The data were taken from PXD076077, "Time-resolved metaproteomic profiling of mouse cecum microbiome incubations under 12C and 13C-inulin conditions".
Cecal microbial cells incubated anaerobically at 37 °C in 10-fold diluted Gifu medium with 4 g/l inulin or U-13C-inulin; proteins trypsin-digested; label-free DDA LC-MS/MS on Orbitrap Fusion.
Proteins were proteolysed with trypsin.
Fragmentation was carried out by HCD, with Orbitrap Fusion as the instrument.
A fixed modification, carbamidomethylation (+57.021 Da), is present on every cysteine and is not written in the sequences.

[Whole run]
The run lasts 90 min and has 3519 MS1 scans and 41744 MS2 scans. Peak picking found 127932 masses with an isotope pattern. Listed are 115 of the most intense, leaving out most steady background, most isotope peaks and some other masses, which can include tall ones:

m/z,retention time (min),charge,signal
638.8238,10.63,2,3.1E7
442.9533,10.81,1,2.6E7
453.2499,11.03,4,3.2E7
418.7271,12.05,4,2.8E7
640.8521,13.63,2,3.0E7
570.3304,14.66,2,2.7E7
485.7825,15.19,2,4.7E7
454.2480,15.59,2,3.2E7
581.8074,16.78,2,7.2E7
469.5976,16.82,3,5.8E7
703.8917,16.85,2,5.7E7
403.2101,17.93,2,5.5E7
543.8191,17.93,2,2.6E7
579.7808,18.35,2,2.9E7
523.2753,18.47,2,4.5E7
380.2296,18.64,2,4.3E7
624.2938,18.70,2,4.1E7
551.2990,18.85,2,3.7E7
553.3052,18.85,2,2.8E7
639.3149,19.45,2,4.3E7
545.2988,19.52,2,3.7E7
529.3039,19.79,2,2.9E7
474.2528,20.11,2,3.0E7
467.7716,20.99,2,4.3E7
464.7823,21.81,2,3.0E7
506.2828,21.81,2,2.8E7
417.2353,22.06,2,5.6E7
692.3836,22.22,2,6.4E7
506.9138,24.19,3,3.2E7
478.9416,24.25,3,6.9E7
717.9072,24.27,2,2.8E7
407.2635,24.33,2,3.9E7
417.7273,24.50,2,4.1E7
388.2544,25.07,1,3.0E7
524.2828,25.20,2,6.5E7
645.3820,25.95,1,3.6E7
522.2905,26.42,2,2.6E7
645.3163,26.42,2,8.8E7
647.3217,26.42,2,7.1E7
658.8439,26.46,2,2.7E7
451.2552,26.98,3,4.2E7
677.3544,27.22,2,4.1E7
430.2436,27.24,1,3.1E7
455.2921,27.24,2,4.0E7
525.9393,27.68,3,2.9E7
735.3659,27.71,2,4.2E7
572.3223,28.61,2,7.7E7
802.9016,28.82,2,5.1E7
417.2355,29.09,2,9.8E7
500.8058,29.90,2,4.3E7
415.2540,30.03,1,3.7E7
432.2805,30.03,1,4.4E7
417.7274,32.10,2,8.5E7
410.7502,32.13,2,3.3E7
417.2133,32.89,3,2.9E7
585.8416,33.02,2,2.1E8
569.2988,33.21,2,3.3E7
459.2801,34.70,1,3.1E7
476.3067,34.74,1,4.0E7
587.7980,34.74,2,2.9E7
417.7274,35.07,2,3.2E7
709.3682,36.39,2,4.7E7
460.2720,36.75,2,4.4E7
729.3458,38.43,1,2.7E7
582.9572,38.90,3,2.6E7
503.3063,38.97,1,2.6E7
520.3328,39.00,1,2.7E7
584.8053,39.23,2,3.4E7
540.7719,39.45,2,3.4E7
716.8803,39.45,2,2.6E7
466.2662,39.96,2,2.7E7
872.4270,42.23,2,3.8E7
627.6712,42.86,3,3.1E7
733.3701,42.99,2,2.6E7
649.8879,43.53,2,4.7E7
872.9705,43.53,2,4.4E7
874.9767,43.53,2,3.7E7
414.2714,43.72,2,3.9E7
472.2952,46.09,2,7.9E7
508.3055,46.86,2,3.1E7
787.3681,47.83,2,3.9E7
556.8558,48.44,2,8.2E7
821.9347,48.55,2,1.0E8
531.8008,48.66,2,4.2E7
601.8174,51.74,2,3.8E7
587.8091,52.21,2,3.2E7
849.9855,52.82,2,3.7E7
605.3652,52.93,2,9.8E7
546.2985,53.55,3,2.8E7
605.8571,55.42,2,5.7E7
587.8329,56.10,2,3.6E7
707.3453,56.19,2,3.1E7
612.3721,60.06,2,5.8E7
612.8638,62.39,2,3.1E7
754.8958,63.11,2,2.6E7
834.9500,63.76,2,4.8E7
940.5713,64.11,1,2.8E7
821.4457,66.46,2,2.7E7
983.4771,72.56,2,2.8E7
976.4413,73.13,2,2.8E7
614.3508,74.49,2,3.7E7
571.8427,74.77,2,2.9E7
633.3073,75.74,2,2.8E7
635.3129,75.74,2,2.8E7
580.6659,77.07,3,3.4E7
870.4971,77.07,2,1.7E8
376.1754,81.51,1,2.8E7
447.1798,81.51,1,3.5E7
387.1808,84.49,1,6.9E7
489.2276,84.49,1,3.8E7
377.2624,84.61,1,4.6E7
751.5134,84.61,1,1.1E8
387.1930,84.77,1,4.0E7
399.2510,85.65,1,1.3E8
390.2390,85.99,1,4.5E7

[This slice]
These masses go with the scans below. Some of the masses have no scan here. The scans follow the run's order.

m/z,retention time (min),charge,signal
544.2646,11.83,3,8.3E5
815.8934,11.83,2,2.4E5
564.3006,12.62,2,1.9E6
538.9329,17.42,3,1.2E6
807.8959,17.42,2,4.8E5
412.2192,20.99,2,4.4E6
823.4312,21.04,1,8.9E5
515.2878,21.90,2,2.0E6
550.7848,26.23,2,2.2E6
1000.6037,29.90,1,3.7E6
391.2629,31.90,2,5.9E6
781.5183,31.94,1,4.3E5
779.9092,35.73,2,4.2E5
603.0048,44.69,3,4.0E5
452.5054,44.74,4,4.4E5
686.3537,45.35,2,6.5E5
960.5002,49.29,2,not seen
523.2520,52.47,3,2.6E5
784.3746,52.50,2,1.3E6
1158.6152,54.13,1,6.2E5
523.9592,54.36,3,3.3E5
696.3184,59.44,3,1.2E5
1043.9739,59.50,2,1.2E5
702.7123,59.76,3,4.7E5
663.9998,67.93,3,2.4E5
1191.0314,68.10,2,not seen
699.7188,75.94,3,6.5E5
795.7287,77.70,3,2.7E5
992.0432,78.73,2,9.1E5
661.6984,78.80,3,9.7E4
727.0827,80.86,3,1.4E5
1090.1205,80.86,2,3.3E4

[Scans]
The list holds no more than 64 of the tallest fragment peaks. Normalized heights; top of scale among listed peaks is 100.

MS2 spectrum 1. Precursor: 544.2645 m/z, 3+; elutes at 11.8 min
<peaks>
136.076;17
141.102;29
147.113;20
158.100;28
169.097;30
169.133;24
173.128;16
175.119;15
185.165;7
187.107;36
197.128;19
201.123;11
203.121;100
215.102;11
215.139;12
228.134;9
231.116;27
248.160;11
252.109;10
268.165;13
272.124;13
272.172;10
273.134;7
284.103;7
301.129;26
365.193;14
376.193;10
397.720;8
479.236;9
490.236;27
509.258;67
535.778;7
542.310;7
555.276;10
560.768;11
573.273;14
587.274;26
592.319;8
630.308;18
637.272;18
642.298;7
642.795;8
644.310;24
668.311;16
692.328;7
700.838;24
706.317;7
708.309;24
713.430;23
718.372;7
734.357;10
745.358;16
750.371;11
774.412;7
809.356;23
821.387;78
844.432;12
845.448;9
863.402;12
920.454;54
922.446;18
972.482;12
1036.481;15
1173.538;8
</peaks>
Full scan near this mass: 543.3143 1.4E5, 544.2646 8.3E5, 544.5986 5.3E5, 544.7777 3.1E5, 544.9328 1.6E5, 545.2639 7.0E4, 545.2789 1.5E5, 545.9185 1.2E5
Interpreted peaks: 175.119 = y(1) +R, 376.193 = y(3) +SN, 490.236 = y(4) +N, 637.272 = y(5) +M(+15.99), 708.309 = y(6) +A, 809.356 = y(7) +T, 922.446 = y(8) +L, 1036.481 = y(9) +N, 1173.538 = y(10) +H, 587.274 = y(10)^2, 700.838 = y(12)^2 +VQ, 750.371 = y(13)^2 +V, 231.116 = b(2) +MV, 573.273 = y(5)-CH4SO, 644.310 = y(6)-CH4SO, 745.358 = y(7)-CH4SO, 972.482 = y(9)-CH4SO, 555.276 = y(10)-CH4SO^2, 642.298 = y(11)-H2O^2, 642.795 = y(11)-NH3^2, 718.372 = y(13)-CH4SO^2, 203.121 = a(2), 365.193 = int. VQH, 479.236 = int. VQHN
Proposed peptide: MVVQHNLTAM(+15.99)NSNR, 99%

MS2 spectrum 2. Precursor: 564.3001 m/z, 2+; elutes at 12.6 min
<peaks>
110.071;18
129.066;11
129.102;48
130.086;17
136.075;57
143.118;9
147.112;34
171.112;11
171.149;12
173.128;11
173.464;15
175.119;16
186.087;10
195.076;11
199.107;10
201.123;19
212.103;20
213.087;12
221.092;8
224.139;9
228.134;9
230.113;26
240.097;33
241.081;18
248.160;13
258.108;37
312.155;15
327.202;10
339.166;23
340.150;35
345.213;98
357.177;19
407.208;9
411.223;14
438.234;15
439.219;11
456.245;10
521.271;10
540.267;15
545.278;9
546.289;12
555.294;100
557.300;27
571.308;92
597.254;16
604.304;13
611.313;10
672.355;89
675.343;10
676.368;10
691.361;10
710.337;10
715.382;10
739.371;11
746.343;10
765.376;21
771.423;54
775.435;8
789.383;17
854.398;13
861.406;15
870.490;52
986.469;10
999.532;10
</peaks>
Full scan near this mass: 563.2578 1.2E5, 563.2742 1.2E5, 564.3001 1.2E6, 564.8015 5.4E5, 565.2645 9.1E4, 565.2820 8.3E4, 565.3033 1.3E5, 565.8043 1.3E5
Interpreted peaks: 147.112 = y(1) +K, 248.160 = y(2) +T, 345.213 = y(3) +P, 571.308 = y(5) +PE, 672.355 = y(6) +T, 771.423 = y(7) +V, 870.490 = y(8) +V, 999.532 = y(9) +E, 258.108 = b(2) +QE, 357.177 = b(3) +V, 456.245 = b(4) +V, 129.102 = y(1)-H2O, 130.086 = y(1)-NH3, 327.202 = y(3)-H2O, 240.097 = b(2)-H2O, 241.081 = b(2)-NH3, 339.166 = b(3)-H2O, 340.150 = b(3)-NH3, 438.234 = b(4)-H2O, 439.219 = b(4)-NH3, 540.267 = b(5)-NH3, 765.376 = b(7)-H2O, 230.113 = a(2), 555.294 = p-H2O^2, 171.112 = int. TP-CO, 173.128 = int. VT-CO, 199.107 = int. TP, 201.123 = int. VT
Proposed peptide: QEVVTPEPTK, 99%

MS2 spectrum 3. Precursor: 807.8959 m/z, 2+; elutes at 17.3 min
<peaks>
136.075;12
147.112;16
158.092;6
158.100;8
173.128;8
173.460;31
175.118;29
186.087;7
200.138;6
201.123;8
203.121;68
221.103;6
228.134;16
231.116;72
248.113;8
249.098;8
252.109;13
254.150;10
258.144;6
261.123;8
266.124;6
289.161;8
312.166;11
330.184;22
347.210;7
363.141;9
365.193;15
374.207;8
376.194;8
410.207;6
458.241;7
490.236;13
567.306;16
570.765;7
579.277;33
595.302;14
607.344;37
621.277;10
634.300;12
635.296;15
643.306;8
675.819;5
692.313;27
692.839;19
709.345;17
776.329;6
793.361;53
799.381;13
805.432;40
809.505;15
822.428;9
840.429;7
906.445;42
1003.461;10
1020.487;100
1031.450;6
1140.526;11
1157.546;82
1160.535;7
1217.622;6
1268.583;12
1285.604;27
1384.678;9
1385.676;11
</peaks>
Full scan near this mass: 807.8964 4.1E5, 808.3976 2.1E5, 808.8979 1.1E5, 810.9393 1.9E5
Against scan 1, this peptide measures about 15.99 Da lighter. Shared peaks include that scan's b(2), y(1), y(3) and y(4). Moved by the same mass: that scan's y(5) to 621.277, y(6) to 692.313, y(7) to 793.361, y(8) to 906.445, y(9) to 1020.487.
Interpreted peaks: 175.118 = y(1) +R, 289.161 = y(2) +N, 376.194 = y(3) +S, 490.236 = y(4) +N, 621.277 = y(5) +M, 692.313 = y(6) +A, 793.361 = y(7) +T, 906.445 = y(8) +L, 1020.487 = y(9) +N, 1157.546 = y(10) +H, 579.277 = y(10)^2, 1285.604 = y(11) +Q, 643.306 = y(11)^2, 1384.678 = y(12) +V, 692.839 = y(12)^2, 231.116 = b(2) +MV, 330.184 = b(3) +V, 458.241 = b(4) +Q, 595.302 = b(5) +H, 709.345 = b(6) +N, 822.428 = b(7) +L, 158.092 = y(1)-NH3, 776.329 = y(7)-NH3, 1003.461 = y(9)-NH3, 1140.526 = y(10)-NH3, 570.765 = y(10)-NH3^2, 1268.583 = y(11)-NH3, 634.300 = y(11)-H2O^2, 203.121 = a(2), 567.306 = a(5), 799.381 = p-NH3^2, 200.138 = int. VQ-CO, 228.134 = int. VQ, 252.109 = int. HN, 266.124 = int. QH, 365.193 = int. VQH, 1385.676 = y(12)+i
Proposed peptide: MVVQHNLTAMNSNR, 99%

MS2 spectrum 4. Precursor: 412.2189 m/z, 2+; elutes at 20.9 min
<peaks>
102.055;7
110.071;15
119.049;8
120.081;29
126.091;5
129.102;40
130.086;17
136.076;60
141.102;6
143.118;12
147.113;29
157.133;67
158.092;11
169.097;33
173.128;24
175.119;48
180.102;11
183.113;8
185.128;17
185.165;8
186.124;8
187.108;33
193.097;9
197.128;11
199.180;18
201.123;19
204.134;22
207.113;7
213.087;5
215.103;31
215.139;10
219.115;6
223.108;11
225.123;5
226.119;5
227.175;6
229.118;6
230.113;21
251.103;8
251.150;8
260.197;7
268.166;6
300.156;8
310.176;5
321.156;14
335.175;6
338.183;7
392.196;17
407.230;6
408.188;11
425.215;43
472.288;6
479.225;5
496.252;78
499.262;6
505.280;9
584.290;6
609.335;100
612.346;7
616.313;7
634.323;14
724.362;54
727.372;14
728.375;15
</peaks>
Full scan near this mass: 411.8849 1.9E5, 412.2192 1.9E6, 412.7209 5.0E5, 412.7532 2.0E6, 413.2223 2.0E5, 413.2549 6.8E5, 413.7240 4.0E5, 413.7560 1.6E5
Interpreted peaks: 175.119 = y(1) +R, 338.183 = y(2) +Y, 425.215 = y(3) +S, 496.252 = y(4) +A, 609.335 = y(5) +L, 724.362 = y(6) +D, 215.103 = b(2) +VD, 158.092 = y(1)-NH3, 321.156 = y(2)-NH3, 408.188 = y(3)-NH3, 479.225 = y(4)-NH3, 310.176 = b(3)-H2O, 187.108 = a(2), 157.133 = int. LA-CO, 185.128 = int. LA, 201.123 = int. DL-CO, 223.108 = int. SY-CO, 229.118 = int. DL, 251.103 = int. SY, 300.156 = int. DLA, 136.076 = immonium Y
Proposed peptide: VDLASYR, 99%

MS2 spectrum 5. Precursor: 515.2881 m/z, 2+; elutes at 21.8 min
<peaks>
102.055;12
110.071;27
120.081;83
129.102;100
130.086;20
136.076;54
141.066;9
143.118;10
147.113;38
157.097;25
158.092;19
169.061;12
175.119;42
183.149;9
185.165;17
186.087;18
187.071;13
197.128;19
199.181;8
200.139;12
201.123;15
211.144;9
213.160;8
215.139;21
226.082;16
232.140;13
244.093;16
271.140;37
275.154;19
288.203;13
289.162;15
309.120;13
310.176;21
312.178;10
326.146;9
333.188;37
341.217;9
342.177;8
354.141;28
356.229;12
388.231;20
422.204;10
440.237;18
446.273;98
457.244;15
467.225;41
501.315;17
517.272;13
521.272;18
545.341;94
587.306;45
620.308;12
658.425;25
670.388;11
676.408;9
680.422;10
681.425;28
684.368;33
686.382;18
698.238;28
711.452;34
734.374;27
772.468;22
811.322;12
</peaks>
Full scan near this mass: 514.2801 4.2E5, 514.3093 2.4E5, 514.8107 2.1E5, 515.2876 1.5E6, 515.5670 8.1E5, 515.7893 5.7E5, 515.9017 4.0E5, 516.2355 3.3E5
Interpreted peaks: 175.119 = y(1) +R, 232.140 = y(2) +G, 333.188 = y(3) +T, 446.273 = y(4) +I, 545.341 = y(5) +V, 658.425 = y(6) +L, 772.468 = y(7) +N, 187.071 = b(2) +EG, 158.092 = y(1)-NH3, 169.061 = b(2)-H2O, 354.141 = b(4)-H2O, 467.225 = b(5)-H2O, 102.055 = a(1)
Proposed peptide: EGANLVITGR, 99%

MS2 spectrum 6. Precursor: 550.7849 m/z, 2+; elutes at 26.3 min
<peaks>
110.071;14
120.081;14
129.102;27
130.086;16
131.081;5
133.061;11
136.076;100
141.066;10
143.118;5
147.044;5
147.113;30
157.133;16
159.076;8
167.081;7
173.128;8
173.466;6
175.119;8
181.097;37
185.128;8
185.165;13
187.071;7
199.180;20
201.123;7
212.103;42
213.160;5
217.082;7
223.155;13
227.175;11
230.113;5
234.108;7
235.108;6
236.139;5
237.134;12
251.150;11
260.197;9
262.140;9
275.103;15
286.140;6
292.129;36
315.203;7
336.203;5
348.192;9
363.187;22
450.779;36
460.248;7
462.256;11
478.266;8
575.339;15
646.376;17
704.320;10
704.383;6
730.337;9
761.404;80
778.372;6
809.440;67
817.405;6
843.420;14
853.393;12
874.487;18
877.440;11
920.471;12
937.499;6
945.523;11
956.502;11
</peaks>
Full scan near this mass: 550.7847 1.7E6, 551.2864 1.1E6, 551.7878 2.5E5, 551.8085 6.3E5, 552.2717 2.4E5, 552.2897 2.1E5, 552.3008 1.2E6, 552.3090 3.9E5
Interpreted peaks: 147.113 = y(1) +K, 262.140 = y(2) +D, 363.187 = y(3) +T, 462.256 = y(4) +V, 575.339 = y(5) +L, 646.376 = y(6) +A, 809.440 = y(7) +Y, 937.499 = y(8) +Q, 292.129 = b(2) +YQ, 129.102 = y(1)-H2O, 130.086 = y(1)-NH3, 920.471 = y(8)-NH3, 460.248 = y(8)-H2O^2, 275.103 = b(2)-NH3, 348.192 = int. YAL, 136.076 = immonium Y
Proposed peptide: YQYALVTDK, 99%

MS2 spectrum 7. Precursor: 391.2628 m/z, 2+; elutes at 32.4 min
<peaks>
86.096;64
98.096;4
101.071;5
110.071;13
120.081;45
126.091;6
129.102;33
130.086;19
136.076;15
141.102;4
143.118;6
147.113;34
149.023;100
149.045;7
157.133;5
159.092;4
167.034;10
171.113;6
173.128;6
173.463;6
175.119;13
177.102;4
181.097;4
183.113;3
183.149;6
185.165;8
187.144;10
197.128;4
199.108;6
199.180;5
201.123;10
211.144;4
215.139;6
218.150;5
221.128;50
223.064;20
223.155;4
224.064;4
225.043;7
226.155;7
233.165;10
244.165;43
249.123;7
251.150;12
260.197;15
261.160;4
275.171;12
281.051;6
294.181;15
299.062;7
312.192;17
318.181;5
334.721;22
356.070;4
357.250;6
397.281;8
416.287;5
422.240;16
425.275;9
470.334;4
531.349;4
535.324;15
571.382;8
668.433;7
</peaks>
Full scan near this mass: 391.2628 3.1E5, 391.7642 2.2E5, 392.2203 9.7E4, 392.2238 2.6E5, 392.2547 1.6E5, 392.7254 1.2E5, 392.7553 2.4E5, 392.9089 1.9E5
Interpreted peaks: 147.113 = y(1) +K, 244.165 = y(2) +P, 357.250 = y(3) +I, 470.334 = y(4) +L, 571.382 = y(5) +T, 668.433 = y(6) +P, 334.721 = y(6)^2, 211.144 = b(2) +IP, 312.192 = b(3) +T, 425.275 = b(4) +L, 129.102 = y(1)-H2O, 130.086 = y(1)-NH3, 226.155 = y(2)-H2O, 294.181 = b(3)-H2O, 183.149 = a(2), 397.281 = a(4), 86.096 = immonium L/I
Proposed peptide: IPTLIPK, 90%

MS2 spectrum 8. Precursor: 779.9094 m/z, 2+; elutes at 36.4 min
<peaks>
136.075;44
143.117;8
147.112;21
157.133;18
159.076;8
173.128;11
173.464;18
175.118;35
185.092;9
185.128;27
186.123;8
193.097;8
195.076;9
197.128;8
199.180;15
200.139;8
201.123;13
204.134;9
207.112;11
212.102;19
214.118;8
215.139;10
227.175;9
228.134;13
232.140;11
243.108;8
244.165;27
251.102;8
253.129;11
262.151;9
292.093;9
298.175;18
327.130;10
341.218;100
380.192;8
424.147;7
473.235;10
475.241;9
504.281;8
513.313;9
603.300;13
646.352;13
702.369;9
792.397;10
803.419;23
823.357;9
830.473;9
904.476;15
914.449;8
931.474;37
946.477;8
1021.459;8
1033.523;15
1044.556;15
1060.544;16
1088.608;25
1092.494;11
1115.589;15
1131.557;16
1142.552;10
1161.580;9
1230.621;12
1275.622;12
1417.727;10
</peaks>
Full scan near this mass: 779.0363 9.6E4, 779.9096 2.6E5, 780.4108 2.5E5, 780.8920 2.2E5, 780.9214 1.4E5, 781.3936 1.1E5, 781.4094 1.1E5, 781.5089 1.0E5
Interpreted peaks: no ion series assigned
Proposed peptide: unknown

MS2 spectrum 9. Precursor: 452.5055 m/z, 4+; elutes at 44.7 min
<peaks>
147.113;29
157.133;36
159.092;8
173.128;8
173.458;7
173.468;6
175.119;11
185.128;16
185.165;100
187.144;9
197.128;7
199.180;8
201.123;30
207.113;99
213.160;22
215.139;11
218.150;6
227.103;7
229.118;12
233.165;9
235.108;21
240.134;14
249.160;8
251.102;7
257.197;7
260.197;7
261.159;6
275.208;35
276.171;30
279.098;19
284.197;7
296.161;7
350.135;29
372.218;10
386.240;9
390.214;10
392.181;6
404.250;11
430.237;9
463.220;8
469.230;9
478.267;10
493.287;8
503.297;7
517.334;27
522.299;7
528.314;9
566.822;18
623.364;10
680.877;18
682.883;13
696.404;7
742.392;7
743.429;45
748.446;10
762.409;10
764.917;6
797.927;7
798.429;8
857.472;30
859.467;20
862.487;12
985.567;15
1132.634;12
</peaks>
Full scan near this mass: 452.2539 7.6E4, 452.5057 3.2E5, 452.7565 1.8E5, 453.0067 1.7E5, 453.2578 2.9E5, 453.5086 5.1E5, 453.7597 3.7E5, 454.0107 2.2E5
Interpreted peaks: 147.113 = y(1) +K, 275.208 = y(2) +K, 404.250 = y(3) +E, 517.334 = y(4) +L, 743.429 = y(6) +PE, 372.218 = y(6)^2, 857.472 = y(7) +N, 985.567 = y(8) +K, 493.287 = y(8)^2, 1132.634 = y(9) +F, 566.822 = y(9)^2, 623.364 = y(10)^2 +I, 680.877 = y(11)^2 +D, 762.409 = y(12)^2 +Y, 797.927 = y(13)^2 +A, 213.160 = b(2) +VI, 284.197 = b(3) +A, 257.197 = y(2)-H2O, 386.240 = y(3)-H2O, 185.165 = a(2), 157.133 = int. IA-CO, 185.128 = int. IA, 201.123 = int. DI-CO, 207.113 = int. AY-CO, 227.103 = int. PE, 229.118 = int. DI, 233.165 = int. IF-CO, 235.108 = int. AY, 251.102 = int. YD-CO, 261.159 = int. IF, 276.171 = int. FK, 279.098 = int. YD, 350.135 = int. AYD, 390.214 = int. FKN, 392.181 = int. YDI, 463.220 = int. IAYD, 469.230 = int. PELE, 503.297 = int. IFKN, 798.429 = y(13)^2+i
Proposed peptide: VIAYDIFKNPELEKK, 99%

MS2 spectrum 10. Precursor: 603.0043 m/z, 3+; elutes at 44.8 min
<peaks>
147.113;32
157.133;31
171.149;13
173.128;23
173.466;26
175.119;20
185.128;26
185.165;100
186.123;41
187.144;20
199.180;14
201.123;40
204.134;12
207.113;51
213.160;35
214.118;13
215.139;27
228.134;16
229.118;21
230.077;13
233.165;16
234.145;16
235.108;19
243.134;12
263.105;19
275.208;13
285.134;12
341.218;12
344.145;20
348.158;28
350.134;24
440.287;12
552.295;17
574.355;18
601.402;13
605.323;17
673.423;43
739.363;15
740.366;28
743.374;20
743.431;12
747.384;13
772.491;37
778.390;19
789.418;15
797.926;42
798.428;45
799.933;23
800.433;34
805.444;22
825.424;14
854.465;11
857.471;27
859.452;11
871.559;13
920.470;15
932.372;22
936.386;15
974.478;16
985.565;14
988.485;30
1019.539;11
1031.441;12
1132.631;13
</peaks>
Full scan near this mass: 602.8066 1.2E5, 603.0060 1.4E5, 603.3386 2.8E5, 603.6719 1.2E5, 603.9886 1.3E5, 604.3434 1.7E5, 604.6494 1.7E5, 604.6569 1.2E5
The same neutral mass as scan 9, at another charge and at about the same time. The peaks in common include that scan's b(2), y(1), y(2), y(6), y(7), y(8), y(9) and y(13)^2.
Interpreted peaks: 147.113 = y(1) +K, 275.208 = y(2) +K, 743.431 = y(6), 857.471 = y(7) +N, 985.565 = y(8) +K, 1132.631 = y(9) +F, 797.926 = y(13)^2, 854.465 = y(14)^2 +I, 213.160 = b(2) +VI, 789.418 = y(13)-NH3^2, 185.165 = a(2), 350.134 = int. AYD, 798.428 = y(13)^2+i
Proposed peptide: VIAYDIFKNPELEKK, 99%

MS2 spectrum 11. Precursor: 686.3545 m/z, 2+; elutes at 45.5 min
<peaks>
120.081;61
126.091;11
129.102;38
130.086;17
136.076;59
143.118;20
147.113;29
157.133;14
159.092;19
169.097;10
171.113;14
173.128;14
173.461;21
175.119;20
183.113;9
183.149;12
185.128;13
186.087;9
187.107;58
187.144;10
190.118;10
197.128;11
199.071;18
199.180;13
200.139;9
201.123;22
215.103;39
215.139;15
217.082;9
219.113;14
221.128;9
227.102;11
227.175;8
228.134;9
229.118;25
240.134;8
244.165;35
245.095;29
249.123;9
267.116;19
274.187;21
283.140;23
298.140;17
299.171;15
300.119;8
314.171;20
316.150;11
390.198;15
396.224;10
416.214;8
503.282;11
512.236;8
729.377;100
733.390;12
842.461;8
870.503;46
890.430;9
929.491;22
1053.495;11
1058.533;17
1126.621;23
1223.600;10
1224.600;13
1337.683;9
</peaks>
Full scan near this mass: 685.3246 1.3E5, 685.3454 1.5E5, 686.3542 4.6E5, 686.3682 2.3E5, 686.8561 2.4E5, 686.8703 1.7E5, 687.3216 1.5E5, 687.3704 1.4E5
Interpreted peaks: 147.113 = y(1) +K, 390.198 = y(3) +NE, 503.282 = y(4) +L, 729.377 = y(6) +PE, 842.461 = y(7) +I, 929.491 = y(8) +S, 1058.533 = y(9) +E, 215.103 = b(2) +DV, 314.171 = b(3) +V, 129.102 = y(1)-H2O, 130.086 = y(1)-NH3, 512.236 = b(5)-H2O, 187.107 = a(2), 298.140 = int. VES-H2O, 316.150 = int. VES
Proposed peptide: DVVESIPELNEK, 99%

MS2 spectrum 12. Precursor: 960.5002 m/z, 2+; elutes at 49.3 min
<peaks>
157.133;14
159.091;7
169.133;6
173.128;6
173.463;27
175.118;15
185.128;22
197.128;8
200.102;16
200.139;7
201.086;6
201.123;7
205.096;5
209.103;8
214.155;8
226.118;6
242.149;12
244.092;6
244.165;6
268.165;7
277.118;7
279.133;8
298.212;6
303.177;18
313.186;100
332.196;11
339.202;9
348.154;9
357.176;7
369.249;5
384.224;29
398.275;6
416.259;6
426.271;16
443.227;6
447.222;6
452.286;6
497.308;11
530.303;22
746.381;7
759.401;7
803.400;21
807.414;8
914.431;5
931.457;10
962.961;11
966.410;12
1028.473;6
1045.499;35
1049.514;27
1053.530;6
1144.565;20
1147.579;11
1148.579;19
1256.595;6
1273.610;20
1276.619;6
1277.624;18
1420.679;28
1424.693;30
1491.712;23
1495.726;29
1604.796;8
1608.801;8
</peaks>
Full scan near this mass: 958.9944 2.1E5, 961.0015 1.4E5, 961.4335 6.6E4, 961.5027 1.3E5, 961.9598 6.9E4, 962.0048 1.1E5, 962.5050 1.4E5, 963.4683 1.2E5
Interpreted peaks: 175.118 = y(1) +R, 303.177 = y(3) +GA, 416.259 = y(4) +I, 530.303 = y(5) +N, 746.381 = y(7) +TD, 803.400 = y(8) +G, 931.457 = y(9) +Q, 1045.499 = y(10) +N, 1144.565 = y(11) +V, 1273.610 = y(12) +E, 1420.679 = y(13) +F, 1491.712 = y(14) +A, 1604.796 = y(15) +I, 185.128 = b(2) +IA, 313.186 = b(3) +Q, 426.271 = b(4) +I, 497.308 = b(5) +A, 914.431 = y(9)-NH3, 1028.473 = y(10)-NH3, 1256.595 = y(12)-NH3, 157.133 = a(2), 398.275 = a(4), 200.102 = int. AQ, 214.155 = int. QI-CO, 242.149 = int. QI, 277.118 = int. FE, 332.196 = int. IAF, 348.154 = int. AFE, 384.224 = int. AQIA, 447.222 = int. AFEV
Proposed peptide: IAQIAFEVNQGTDNIGAR as its M+3 isotope, 99%

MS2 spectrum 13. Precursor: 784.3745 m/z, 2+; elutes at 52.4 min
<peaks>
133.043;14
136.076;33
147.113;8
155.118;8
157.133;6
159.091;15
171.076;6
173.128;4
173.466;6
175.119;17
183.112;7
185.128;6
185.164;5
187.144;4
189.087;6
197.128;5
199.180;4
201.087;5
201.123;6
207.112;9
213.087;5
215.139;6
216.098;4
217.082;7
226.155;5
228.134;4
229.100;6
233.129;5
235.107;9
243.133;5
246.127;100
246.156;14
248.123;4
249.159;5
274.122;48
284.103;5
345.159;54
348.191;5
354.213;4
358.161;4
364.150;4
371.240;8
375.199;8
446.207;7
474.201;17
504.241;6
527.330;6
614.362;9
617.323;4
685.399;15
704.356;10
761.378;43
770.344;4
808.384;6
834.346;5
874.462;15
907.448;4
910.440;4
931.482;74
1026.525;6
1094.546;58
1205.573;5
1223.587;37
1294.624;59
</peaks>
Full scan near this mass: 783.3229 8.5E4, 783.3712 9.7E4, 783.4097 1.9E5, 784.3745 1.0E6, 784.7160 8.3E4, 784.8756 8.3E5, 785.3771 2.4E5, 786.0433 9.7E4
Interpreted peaks: 175.119 = y(1) +R, 246.156 = y(2) +A, 375.199 = y(3) +E, 504.241 = y(4) +E, 617.323 = y(5) +L, 704.356 = y(6) +S, 761.378 = y(7) +G, 874.462 = y(8) +L, 931.482 = y(9) +G, 1094.546 = y(10) +Y, 1223.587 = y(11) +E, 1294.624 = y(12) +A, 274.122 = b(2) +CL, 345.159 = b(3) +A, 474.201 = b(4) +E, 1205.573 = y(11)-H2O, 133.043 = a(1), 246.127 = a(2), 446.207 = a(4), 157.133 = int. LA-CO, 173.128 = int. SL-CO, 183.112 = int. SL-H2O, 185.128 = int. LA, 201.087 = int. AE, 201.123 = int. SL, 215.139 = int. LE-CO, 228.134 = int. GLG, 243.133 = int. LE, 364.150 = int. AEY, 136.076 = immonium Y
Proposed peptide: CLAEYGLGSLEEAR, 99%

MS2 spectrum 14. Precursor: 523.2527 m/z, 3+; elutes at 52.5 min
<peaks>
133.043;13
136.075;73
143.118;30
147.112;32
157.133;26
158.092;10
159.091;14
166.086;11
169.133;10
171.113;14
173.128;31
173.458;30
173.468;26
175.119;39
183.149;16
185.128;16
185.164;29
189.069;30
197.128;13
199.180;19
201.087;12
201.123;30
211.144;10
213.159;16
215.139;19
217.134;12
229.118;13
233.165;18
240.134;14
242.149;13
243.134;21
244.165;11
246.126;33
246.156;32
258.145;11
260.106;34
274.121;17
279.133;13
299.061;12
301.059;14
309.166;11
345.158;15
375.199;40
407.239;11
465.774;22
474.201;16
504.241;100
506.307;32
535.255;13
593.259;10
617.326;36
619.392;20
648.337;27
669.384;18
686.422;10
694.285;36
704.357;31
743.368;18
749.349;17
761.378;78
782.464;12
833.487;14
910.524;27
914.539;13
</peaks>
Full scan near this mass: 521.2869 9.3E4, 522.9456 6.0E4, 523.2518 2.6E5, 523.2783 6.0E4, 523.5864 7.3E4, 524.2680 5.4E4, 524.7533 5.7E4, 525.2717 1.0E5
Same neutral mass as scan 13, at another charge and at about the same time. Shared peaks include scan 13's b(4), y(1), y(2), y(3), y(4), y(5), y(6) and y(7).
Interpreted peaks: 175.119 = y(1) +R, 246.156 = y(2) +A, 375.199 = y(3) +E, 504.241 = y(4) +E, 617.326 = y(5) +L, 309.166 = y(5)^2, 704.357 = y(6) +S, 761.378 = y(7) +G, 274.121 = b(2) +CL, 345.158 = b(3) +A, 474.201 = b(4) +E, 694.285 = b(6) +YG, 158.092 = y(1)-NH3, 743.368 = y(7)-H2O, 133.043 = a(1), 246.126 = a(2), 143.118 = int. GL-CO, 157.133 = int. LA-CO, 171.113 = int. GL, 173.128 = int. SL-CO, 185.128 = int. LA, 201.087 = int. AE, 201.123 = int. SL, 215.139 = int. LE-CO, 240.134 = int. LGS-H2O, 243.134 = int. LE, 258.145 = int. LGS, 136.075 = immonium Y
Proposed peptide: CLAEYGLGSLEEAR, 99%

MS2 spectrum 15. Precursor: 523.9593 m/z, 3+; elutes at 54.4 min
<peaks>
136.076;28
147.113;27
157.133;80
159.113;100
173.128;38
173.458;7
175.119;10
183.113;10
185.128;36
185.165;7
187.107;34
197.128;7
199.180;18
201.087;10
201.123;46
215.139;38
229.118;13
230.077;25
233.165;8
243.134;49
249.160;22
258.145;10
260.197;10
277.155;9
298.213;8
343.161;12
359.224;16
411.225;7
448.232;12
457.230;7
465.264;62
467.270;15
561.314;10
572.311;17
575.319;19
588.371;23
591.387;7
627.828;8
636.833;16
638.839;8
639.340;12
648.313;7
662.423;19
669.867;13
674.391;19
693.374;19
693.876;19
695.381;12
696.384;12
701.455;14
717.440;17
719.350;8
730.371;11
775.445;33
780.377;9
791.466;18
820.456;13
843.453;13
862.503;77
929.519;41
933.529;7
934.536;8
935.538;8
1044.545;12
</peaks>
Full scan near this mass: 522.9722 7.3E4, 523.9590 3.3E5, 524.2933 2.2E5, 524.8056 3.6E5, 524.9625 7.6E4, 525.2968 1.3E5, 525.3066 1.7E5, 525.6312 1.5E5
Interpreted peaks: 147.113 = y(1) +K, 260.197 = y(2) +L, 717.440 = y(6), 359.224 = y(6)^2, 929.519 = y(8) +PD, 465.264 = y(8)^2, 1044.545 = y(9) +D, 572.311 = y(10)^2 +V, 636.833 = y(11)^2 +E, 693.374 = y(12)^2 +L, 185.128 = b(2) +AL, 298.213 = b(3) +L, 627.828 = y(11)-H2O^2, 157.133 = a(2), 457.230 = int. LEVD, 693.876 = y(12)^2+i
Proposed peptide: ALLEVDPDFRGPLK, 99%
Further peaks fit a co-eluting peptide: SVAEAFAILK, 2+, precursor 524.81. Ions: 187.107 = b(2), 258.145 = b(3), 591.387 = y(5), 662.423 = y(6), 791.466 = y(7), 862.503 = y(8)

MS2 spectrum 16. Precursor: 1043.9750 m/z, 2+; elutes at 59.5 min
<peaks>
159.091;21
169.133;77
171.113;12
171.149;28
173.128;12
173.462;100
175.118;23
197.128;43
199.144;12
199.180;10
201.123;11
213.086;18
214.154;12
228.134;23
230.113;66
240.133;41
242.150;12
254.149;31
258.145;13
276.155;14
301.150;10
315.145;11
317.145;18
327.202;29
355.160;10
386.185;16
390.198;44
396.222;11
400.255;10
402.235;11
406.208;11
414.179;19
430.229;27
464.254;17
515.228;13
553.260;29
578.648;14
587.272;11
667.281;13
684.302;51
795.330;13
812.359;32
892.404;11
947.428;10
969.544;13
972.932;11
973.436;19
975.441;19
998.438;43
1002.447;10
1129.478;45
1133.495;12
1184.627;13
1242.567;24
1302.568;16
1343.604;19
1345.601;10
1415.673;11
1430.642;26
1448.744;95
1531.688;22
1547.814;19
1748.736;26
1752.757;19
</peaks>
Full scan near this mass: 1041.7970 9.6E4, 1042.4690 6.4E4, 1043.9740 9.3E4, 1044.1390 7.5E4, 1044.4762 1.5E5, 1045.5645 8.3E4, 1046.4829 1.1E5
Interpreted peaks: 276.155 = y(2) +EK, 390.198 = y(3) +N, 553.260 = y(4) +Y, 684.302 = y(5) +M, 812.359 = y(6) +Q, 998.438 = y(7) +W, 1129.478 = y(8) +M, 1242.567 = y(9) +I, 1343.604 = y(10) +T, 1430.642 = y(11) +S, 1531.688 = y(12) +T, 1748.736 = y(14) +GC, 972.932 = y(16)^2 +PV, 240.133 = b(3) +AAP, 396.222 = b(5) +VG, 258.145 = y(2)-H2O, 795.330 = y(6)-NH3, 254.149 = int. PVG, 414.179 = int. PVGC, 515.228 = int. PVGCT, 159.091 = immonium W, 973.436 = y(16)^2+i
Proposed peptide: AAPVGCTSTIMWQMYNEK, 99%

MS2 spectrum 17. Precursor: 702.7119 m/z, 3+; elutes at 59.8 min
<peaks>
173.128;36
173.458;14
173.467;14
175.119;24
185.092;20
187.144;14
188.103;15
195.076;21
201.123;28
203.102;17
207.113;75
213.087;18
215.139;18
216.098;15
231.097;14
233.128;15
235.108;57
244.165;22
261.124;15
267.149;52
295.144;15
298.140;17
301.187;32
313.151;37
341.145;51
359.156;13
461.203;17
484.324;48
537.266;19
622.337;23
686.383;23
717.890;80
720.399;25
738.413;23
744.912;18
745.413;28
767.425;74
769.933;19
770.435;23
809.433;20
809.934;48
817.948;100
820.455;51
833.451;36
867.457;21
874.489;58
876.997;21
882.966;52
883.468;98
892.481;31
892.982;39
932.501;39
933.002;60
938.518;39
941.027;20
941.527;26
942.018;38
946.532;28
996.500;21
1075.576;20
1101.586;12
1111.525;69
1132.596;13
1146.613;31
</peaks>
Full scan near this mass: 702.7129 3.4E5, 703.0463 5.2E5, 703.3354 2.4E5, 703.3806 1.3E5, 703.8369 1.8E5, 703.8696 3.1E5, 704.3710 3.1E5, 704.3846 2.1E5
Interpreted peaks: 244.165 = y(2) +PK, 301.187 = y(3) +G, 717.890 = y(13)^2, 767.425 = y(14)^2 +V, 817.948 = y(15)^2 +T, 874.489 = y(16)^2 +L, 938.518 = y(18)^2 +GA, 231.097 = b(2) +ET, 359.156 = b(4) +GA, 809.433 = y(15)-NH3^2, 213.087 = b(2)-H2O, 341.145 = b(4)-H2O, 203.102 = a(2)
Proposed peptide: ETGALTVGVVTRPFTFEGPK, 90%

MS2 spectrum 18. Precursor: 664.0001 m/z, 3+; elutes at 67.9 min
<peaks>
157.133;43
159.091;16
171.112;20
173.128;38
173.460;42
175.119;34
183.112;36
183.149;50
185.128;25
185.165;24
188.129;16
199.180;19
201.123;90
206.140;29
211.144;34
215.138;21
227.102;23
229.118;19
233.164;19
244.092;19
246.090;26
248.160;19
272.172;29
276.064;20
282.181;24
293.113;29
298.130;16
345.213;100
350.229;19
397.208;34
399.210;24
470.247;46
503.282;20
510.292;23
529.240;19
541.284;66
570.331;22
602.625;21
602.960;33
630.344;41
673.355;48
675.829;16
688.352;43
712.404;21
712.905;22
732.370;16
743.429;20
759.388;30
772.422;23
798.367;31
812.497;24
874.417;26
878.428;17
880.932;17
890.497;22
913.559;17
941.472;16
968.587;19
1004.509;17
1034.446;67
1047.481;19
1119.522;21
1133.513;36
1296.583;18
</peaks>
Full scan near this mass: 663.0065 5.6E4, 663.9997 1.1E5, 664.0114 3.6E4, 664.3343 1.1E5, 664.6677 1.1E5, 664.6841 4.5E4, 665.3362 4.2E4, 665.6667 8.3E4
Interpreted peaks: 175.119 = y(1) +R, 399.210 = y(3) +AH(+15.99), 470.247 = y(4) +A, 541.284 = y(5) +A, 688.352 = y(6) +F, 759.388 = y(7) +A, 874.417 = y(8) +D, 1034.446 = y(9) +C, 1133.513 = y(10) +V, 1296.583 = y(11) +Y, 798.367 = y(14)^2 +ADL, 602.625 = y(16)^3 +PL, 185.128 = b(2) +LA, 282.181 = b(3) +P, 157.133 = a(2), 397.208 = int. PLAD, 510.292 = int. PLADL, 673.355 = int. PLADLY, 602.960 = y(16)^3+i
Proposed peptide: LAPLADLYVCDAFAAAH(+15.99)R, 75%; or none of these, 25%

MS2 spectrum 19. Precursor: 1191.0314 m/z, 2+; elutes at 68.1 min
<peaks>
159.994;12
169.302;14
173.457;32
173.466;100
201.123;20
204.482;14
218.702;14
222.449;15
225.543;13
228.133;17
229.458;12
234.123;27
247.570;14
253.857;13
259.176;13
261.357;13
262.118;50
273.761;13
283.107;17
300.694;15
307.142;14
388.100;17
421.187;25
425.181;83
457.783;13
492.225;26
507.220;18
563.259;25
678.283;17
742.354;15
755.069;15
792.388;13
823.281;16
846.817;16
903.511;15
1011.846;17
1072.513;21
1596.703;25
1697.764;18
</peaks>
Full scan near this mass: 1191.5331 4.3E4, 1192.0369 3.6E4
Interpreted peaks: 307.142 = y(2) +CK, 421.187 = y(4) +GG, 492.225 = y(5) +A, 563.259 = y(6) +A, 678.283 = y(7) +D, 1596.703 = y(15), 1697.764 = y(16) +T, 262.118 = b(2) +NF, 425.181 = b(3) +Y, 507.220 = b(4)-NH3, 234.123 = a(2)
Proposed peptide: NFYVCTGTNYQEILDAAGGCK, 90%

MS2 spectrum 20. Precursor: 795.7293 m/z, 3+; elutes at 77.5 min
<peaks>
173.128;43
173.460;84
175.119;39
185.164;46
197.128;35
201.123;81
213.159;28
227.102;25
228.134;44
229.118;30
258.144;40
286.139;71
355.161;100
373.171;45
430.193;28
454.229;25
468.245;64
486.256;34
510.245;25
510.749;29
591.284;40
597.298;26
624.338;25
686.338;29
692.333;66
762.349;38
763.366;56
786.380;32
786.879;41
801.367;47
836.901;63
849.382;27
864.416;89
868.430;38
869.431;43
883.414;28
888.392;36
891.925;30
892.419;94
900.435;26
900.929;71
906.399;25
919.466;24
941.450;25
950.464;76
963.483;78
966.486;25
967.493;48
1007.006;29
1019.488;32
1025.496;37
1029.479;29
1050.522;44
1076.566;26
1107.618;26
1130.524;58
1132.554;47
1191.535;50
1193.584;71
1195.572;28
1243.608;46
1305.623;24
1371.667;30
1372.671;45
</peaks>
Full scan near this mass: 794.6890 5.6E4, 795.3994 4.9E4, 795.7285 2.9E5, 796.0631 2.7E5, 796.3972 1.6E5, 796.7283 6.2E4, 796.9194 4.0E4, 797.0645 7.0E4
Interpreted peaks: 175.119 = y(1) +R, 1371.667 = y(12), 686.338 = y(12)^2, 786.380 = y(14)^2 +AE, 836.901 = y(15)^2 +T, 900.929 = y(16)^2 +Q, 950.464 = y(17)^2 +V, 1007.006 = y(18)^2 +L, 258.144 = b(3) +SGI, 373.171 = b(4) +N(+0.98), 486.256 = b(5) +L, 869.431 = b(17)^2, 891.925 = y(16)-H2O^2, 892.419 = y(16)-NH3^2, 941.450 = y(17)-H2O^2, 355.161 = b(4)-H2O, 468.245 = b(5)-H2O, 286.139 = int. GIN(+0.98), 430.193 = int. QTAE, 786.879 = y(14)^2+i, 1372.671 = y(12)+i
Proposed peptide: SGIN(+0.98)LVQTAEGSLTEVHDMLNR, 90%

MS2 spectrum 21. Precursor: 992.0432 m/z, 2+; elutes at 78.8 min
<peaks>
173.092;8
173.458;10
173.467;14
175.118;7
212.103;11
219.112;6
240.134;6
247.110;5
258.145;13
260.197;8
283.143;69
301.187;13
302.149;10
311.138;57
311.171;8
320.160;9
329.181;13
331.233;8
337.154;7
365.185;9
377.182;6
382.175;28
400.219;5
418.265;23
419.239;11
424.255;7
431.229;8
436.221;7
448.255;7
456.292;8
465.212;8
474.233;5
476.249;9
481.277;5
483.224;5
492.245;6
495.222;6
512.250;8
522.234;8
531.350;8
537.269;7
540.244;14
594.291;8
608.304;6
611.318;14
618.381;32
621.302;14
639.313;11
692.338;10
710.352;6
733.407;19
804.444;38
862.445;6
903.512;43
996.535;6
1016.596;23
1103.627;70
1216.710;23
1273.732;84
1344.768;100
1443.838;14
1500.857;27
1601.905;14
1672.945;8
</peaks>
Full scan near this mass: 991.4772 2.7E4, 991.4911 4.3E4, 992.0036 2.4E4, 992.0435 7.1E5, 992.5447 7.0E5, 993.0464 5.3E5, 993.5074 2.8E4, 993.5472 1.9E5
Interpreted peaks: 260.197 = y(2) +IK, 331.233 = y(3) +A, 418.265 = y(4) +S, 531.350 = y(5) +L, 618.381 = y(6) +S, 733.407 = y(7) +D, 804.444 = y(8) +A, 903.512 = y(9) +V, 1443.838 = y(15), 1500.857 = y(16) +G, 1601.905 = y(17) +T, 1672.945 = y(18) +A, 311.138 = b(2) +YF, 382.175 = b(3) +A, 483.224 = b(4) +T, 540.244 = b(5) +G, 465.212 = b(4)-H2O, 522.234 = b(5)-H2O, 283.143 = a(2), 512.250 = a(5), 173.092 = int. AT, 219.112 = int. FA, 240.134 = int. GLS-H2O, 258.145 = int. GLS, 302.149 = int. FAT-H2O, 320.160 = int. FAT, 329.181 = int. AGLS, 377.182 = int. FATG
Proposed peptide: YFATGIAGLSVVADSLSAIK, 80%; or YFATGIGALSVVADSLSAIK, 15%

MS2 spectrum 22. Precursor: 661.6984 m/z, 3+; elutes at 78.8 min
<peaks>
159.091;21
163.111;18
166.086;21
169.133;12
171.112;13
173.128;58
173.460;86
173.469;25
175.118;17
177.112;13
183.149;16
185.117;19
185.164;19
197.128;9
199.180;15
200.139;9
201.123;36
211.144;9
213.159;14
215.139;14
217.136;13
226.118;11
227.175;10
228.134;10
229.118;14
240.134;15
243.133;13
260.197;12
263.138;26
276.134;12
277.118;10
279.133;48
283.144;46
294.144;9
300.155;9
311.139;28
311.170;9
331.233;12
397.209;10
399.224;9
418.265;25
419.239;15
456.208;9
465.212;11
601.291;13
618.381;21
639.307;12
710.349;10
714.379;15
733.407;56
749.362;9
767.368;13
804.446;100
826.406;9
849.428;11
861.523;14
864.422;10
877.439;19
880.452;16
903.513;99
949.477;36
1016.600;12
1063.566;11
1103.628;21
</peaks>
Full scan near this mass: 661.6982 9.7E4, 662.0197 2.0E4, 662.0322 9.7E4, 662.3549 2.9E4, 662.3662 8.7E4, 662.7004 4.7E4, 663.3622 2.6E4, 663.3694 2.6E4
Interpreted peaks: 260.197 = y(2) +IK, 331.233 = y(3) +A, 418.265 = y(4) +S, 618.381 = y(6) +SL, 733.407 = y(7) +D, 804.446 = y(8) +A, 903.513 = y(9) +V, 311.139 = b(2) +YF, 201.123 = y(4)-NH3^2, 465.212 = b(4)-H2O, 283.144 = a(2)
Proposed peptide: YFATGIAGLSVVADSLSAIK, 90%

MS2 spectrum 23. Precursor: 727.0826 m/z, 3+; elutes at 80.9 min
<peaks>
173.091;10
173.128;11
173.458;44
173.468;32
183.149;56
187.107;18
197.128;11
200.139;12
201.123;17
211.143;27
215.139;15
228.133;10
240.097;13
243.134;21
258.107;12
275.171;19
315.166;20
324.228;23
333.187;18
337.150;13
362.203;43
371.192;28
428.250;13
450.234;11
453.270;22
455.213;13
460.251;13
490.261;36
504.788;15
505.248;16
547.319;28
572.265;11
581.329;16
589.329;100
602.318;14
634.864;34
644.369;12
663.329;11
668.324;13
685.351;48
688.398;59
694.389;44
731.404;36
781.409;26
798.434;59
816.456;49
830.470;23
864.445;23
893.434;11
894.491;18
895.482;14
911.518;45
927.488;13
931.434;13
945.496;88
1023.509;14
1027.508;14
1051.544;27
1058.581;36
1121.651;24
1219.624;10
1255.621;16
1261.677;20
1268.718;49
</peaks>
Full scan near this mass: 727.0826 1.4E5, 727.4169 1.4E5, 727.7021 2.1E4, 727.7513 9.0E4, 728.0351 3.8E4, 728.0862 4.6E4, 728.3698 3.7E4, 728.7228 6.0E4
Interpreted peaks: 275.171 = y(3) +GAK, 362.203 = y(4) +S, 490.261 = y(5) +Q, 589.329 = y(6) +V, 688.398 = y(7) +V, 816.456 = y(8) +Q, 945.496 = y(9) +E, 1058.581 = y(10) +L, 1268.718 = y(12) +PL, 634.864 = y(12)^2, 201.123 = b(2) +IS, 315.166 = b(3) +N, 428.250 = b(4) +I, 685.351 = b(6) +QE, 798.434 = b(7) +I, 911.518 = b(8) +L, 1121.651 = b(10) +PL, 200.139 = y(2)-H2O, 173.091 = y(4)-NH3^2, 927.488 = y(9)-H2O, 668.324 = b(6)-NH3, 781.409 = b(7)-NH3, 894.491 = b(8)-NH3, 173.128 = a(2), 183.149 = int. LP-CO, 211.143 = int. LP, 215.139 = int. EI-CO, 228.133 = int. NI, 240.097 = int. QE-H2O, 243.134 = int. EI, 258.107 = int. QE, 324.228 = int. ILP, 371.192 = int. IQE, 453.270 = int. EILP, 581.329 = int. PLLEQ
Proposed peptide: ISNIQEILPLLEQVVQSGAK, 99%

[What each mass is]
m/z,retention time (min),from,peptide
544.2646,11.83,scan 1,MVVQHNLTAM(+15.99)NSNR
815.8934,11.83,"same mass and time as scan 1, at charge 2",MVVQHNLTAM(+15.99)NSNR
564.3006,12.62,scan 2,QEVVTPEPTK
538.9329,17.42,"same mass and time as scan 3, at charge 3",MVVQHNLTAMNSNR
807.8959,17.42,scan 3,MVVQHNLTAMNSNR
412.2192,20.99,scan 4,VDLASYR
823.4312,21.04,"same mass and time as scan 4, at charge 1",VDLASYR
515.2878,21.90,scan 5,EGANLVITGR
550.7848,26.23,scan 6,YQYALVTDK
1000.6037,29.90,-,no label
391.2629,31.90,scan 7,IPTLIPK
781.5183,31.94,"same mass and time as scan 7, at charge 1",IPTLIPK
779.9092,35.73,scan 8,no label
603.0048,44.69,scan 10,VIAYDIFKNPELEKK
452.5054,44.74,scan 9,VIAYDIFKNPELEKK
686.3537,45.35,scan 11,DVVESIPELNEK
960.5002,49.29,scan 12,IAQIAFEVNQGTDNIGAR as its M+3 isotope
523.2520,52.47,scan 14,CLAEYGLGSLEEAR
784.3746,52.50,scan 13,CLAEYGLGSLEEAR
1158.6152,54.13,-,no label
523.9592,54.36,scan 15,ALLEVDPDFRGPLK
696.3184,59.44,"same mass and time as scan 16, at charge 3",AAPVGCTSTIMWQMYNEK
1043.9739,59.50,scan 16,AAPVGCTSTIMWQMYNEK
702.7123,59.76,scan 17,ETGALTVGVVTRPFTFEGPK
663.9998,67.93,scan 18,LAPLADLYVCDAFAAAH(+15.99)R (uncertain)
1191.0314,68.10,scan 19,NFYVCTGTNYQEILDAAGGCK
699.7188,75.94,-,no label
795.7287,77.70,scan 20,SGIN(+0.98)LVQTAEGSLTEVHDMLNR
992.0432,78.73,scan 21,YFATGIAGLSVVADSLSAIK (uncertain)
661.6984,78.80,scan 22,YFATGIAGLSVVADSLSAIK
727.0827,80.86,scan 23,ISNIQEILPLLEQVVQSGAK
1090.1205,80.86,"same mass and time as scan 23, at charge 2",ISNIQEILPLLEQVVQSGAK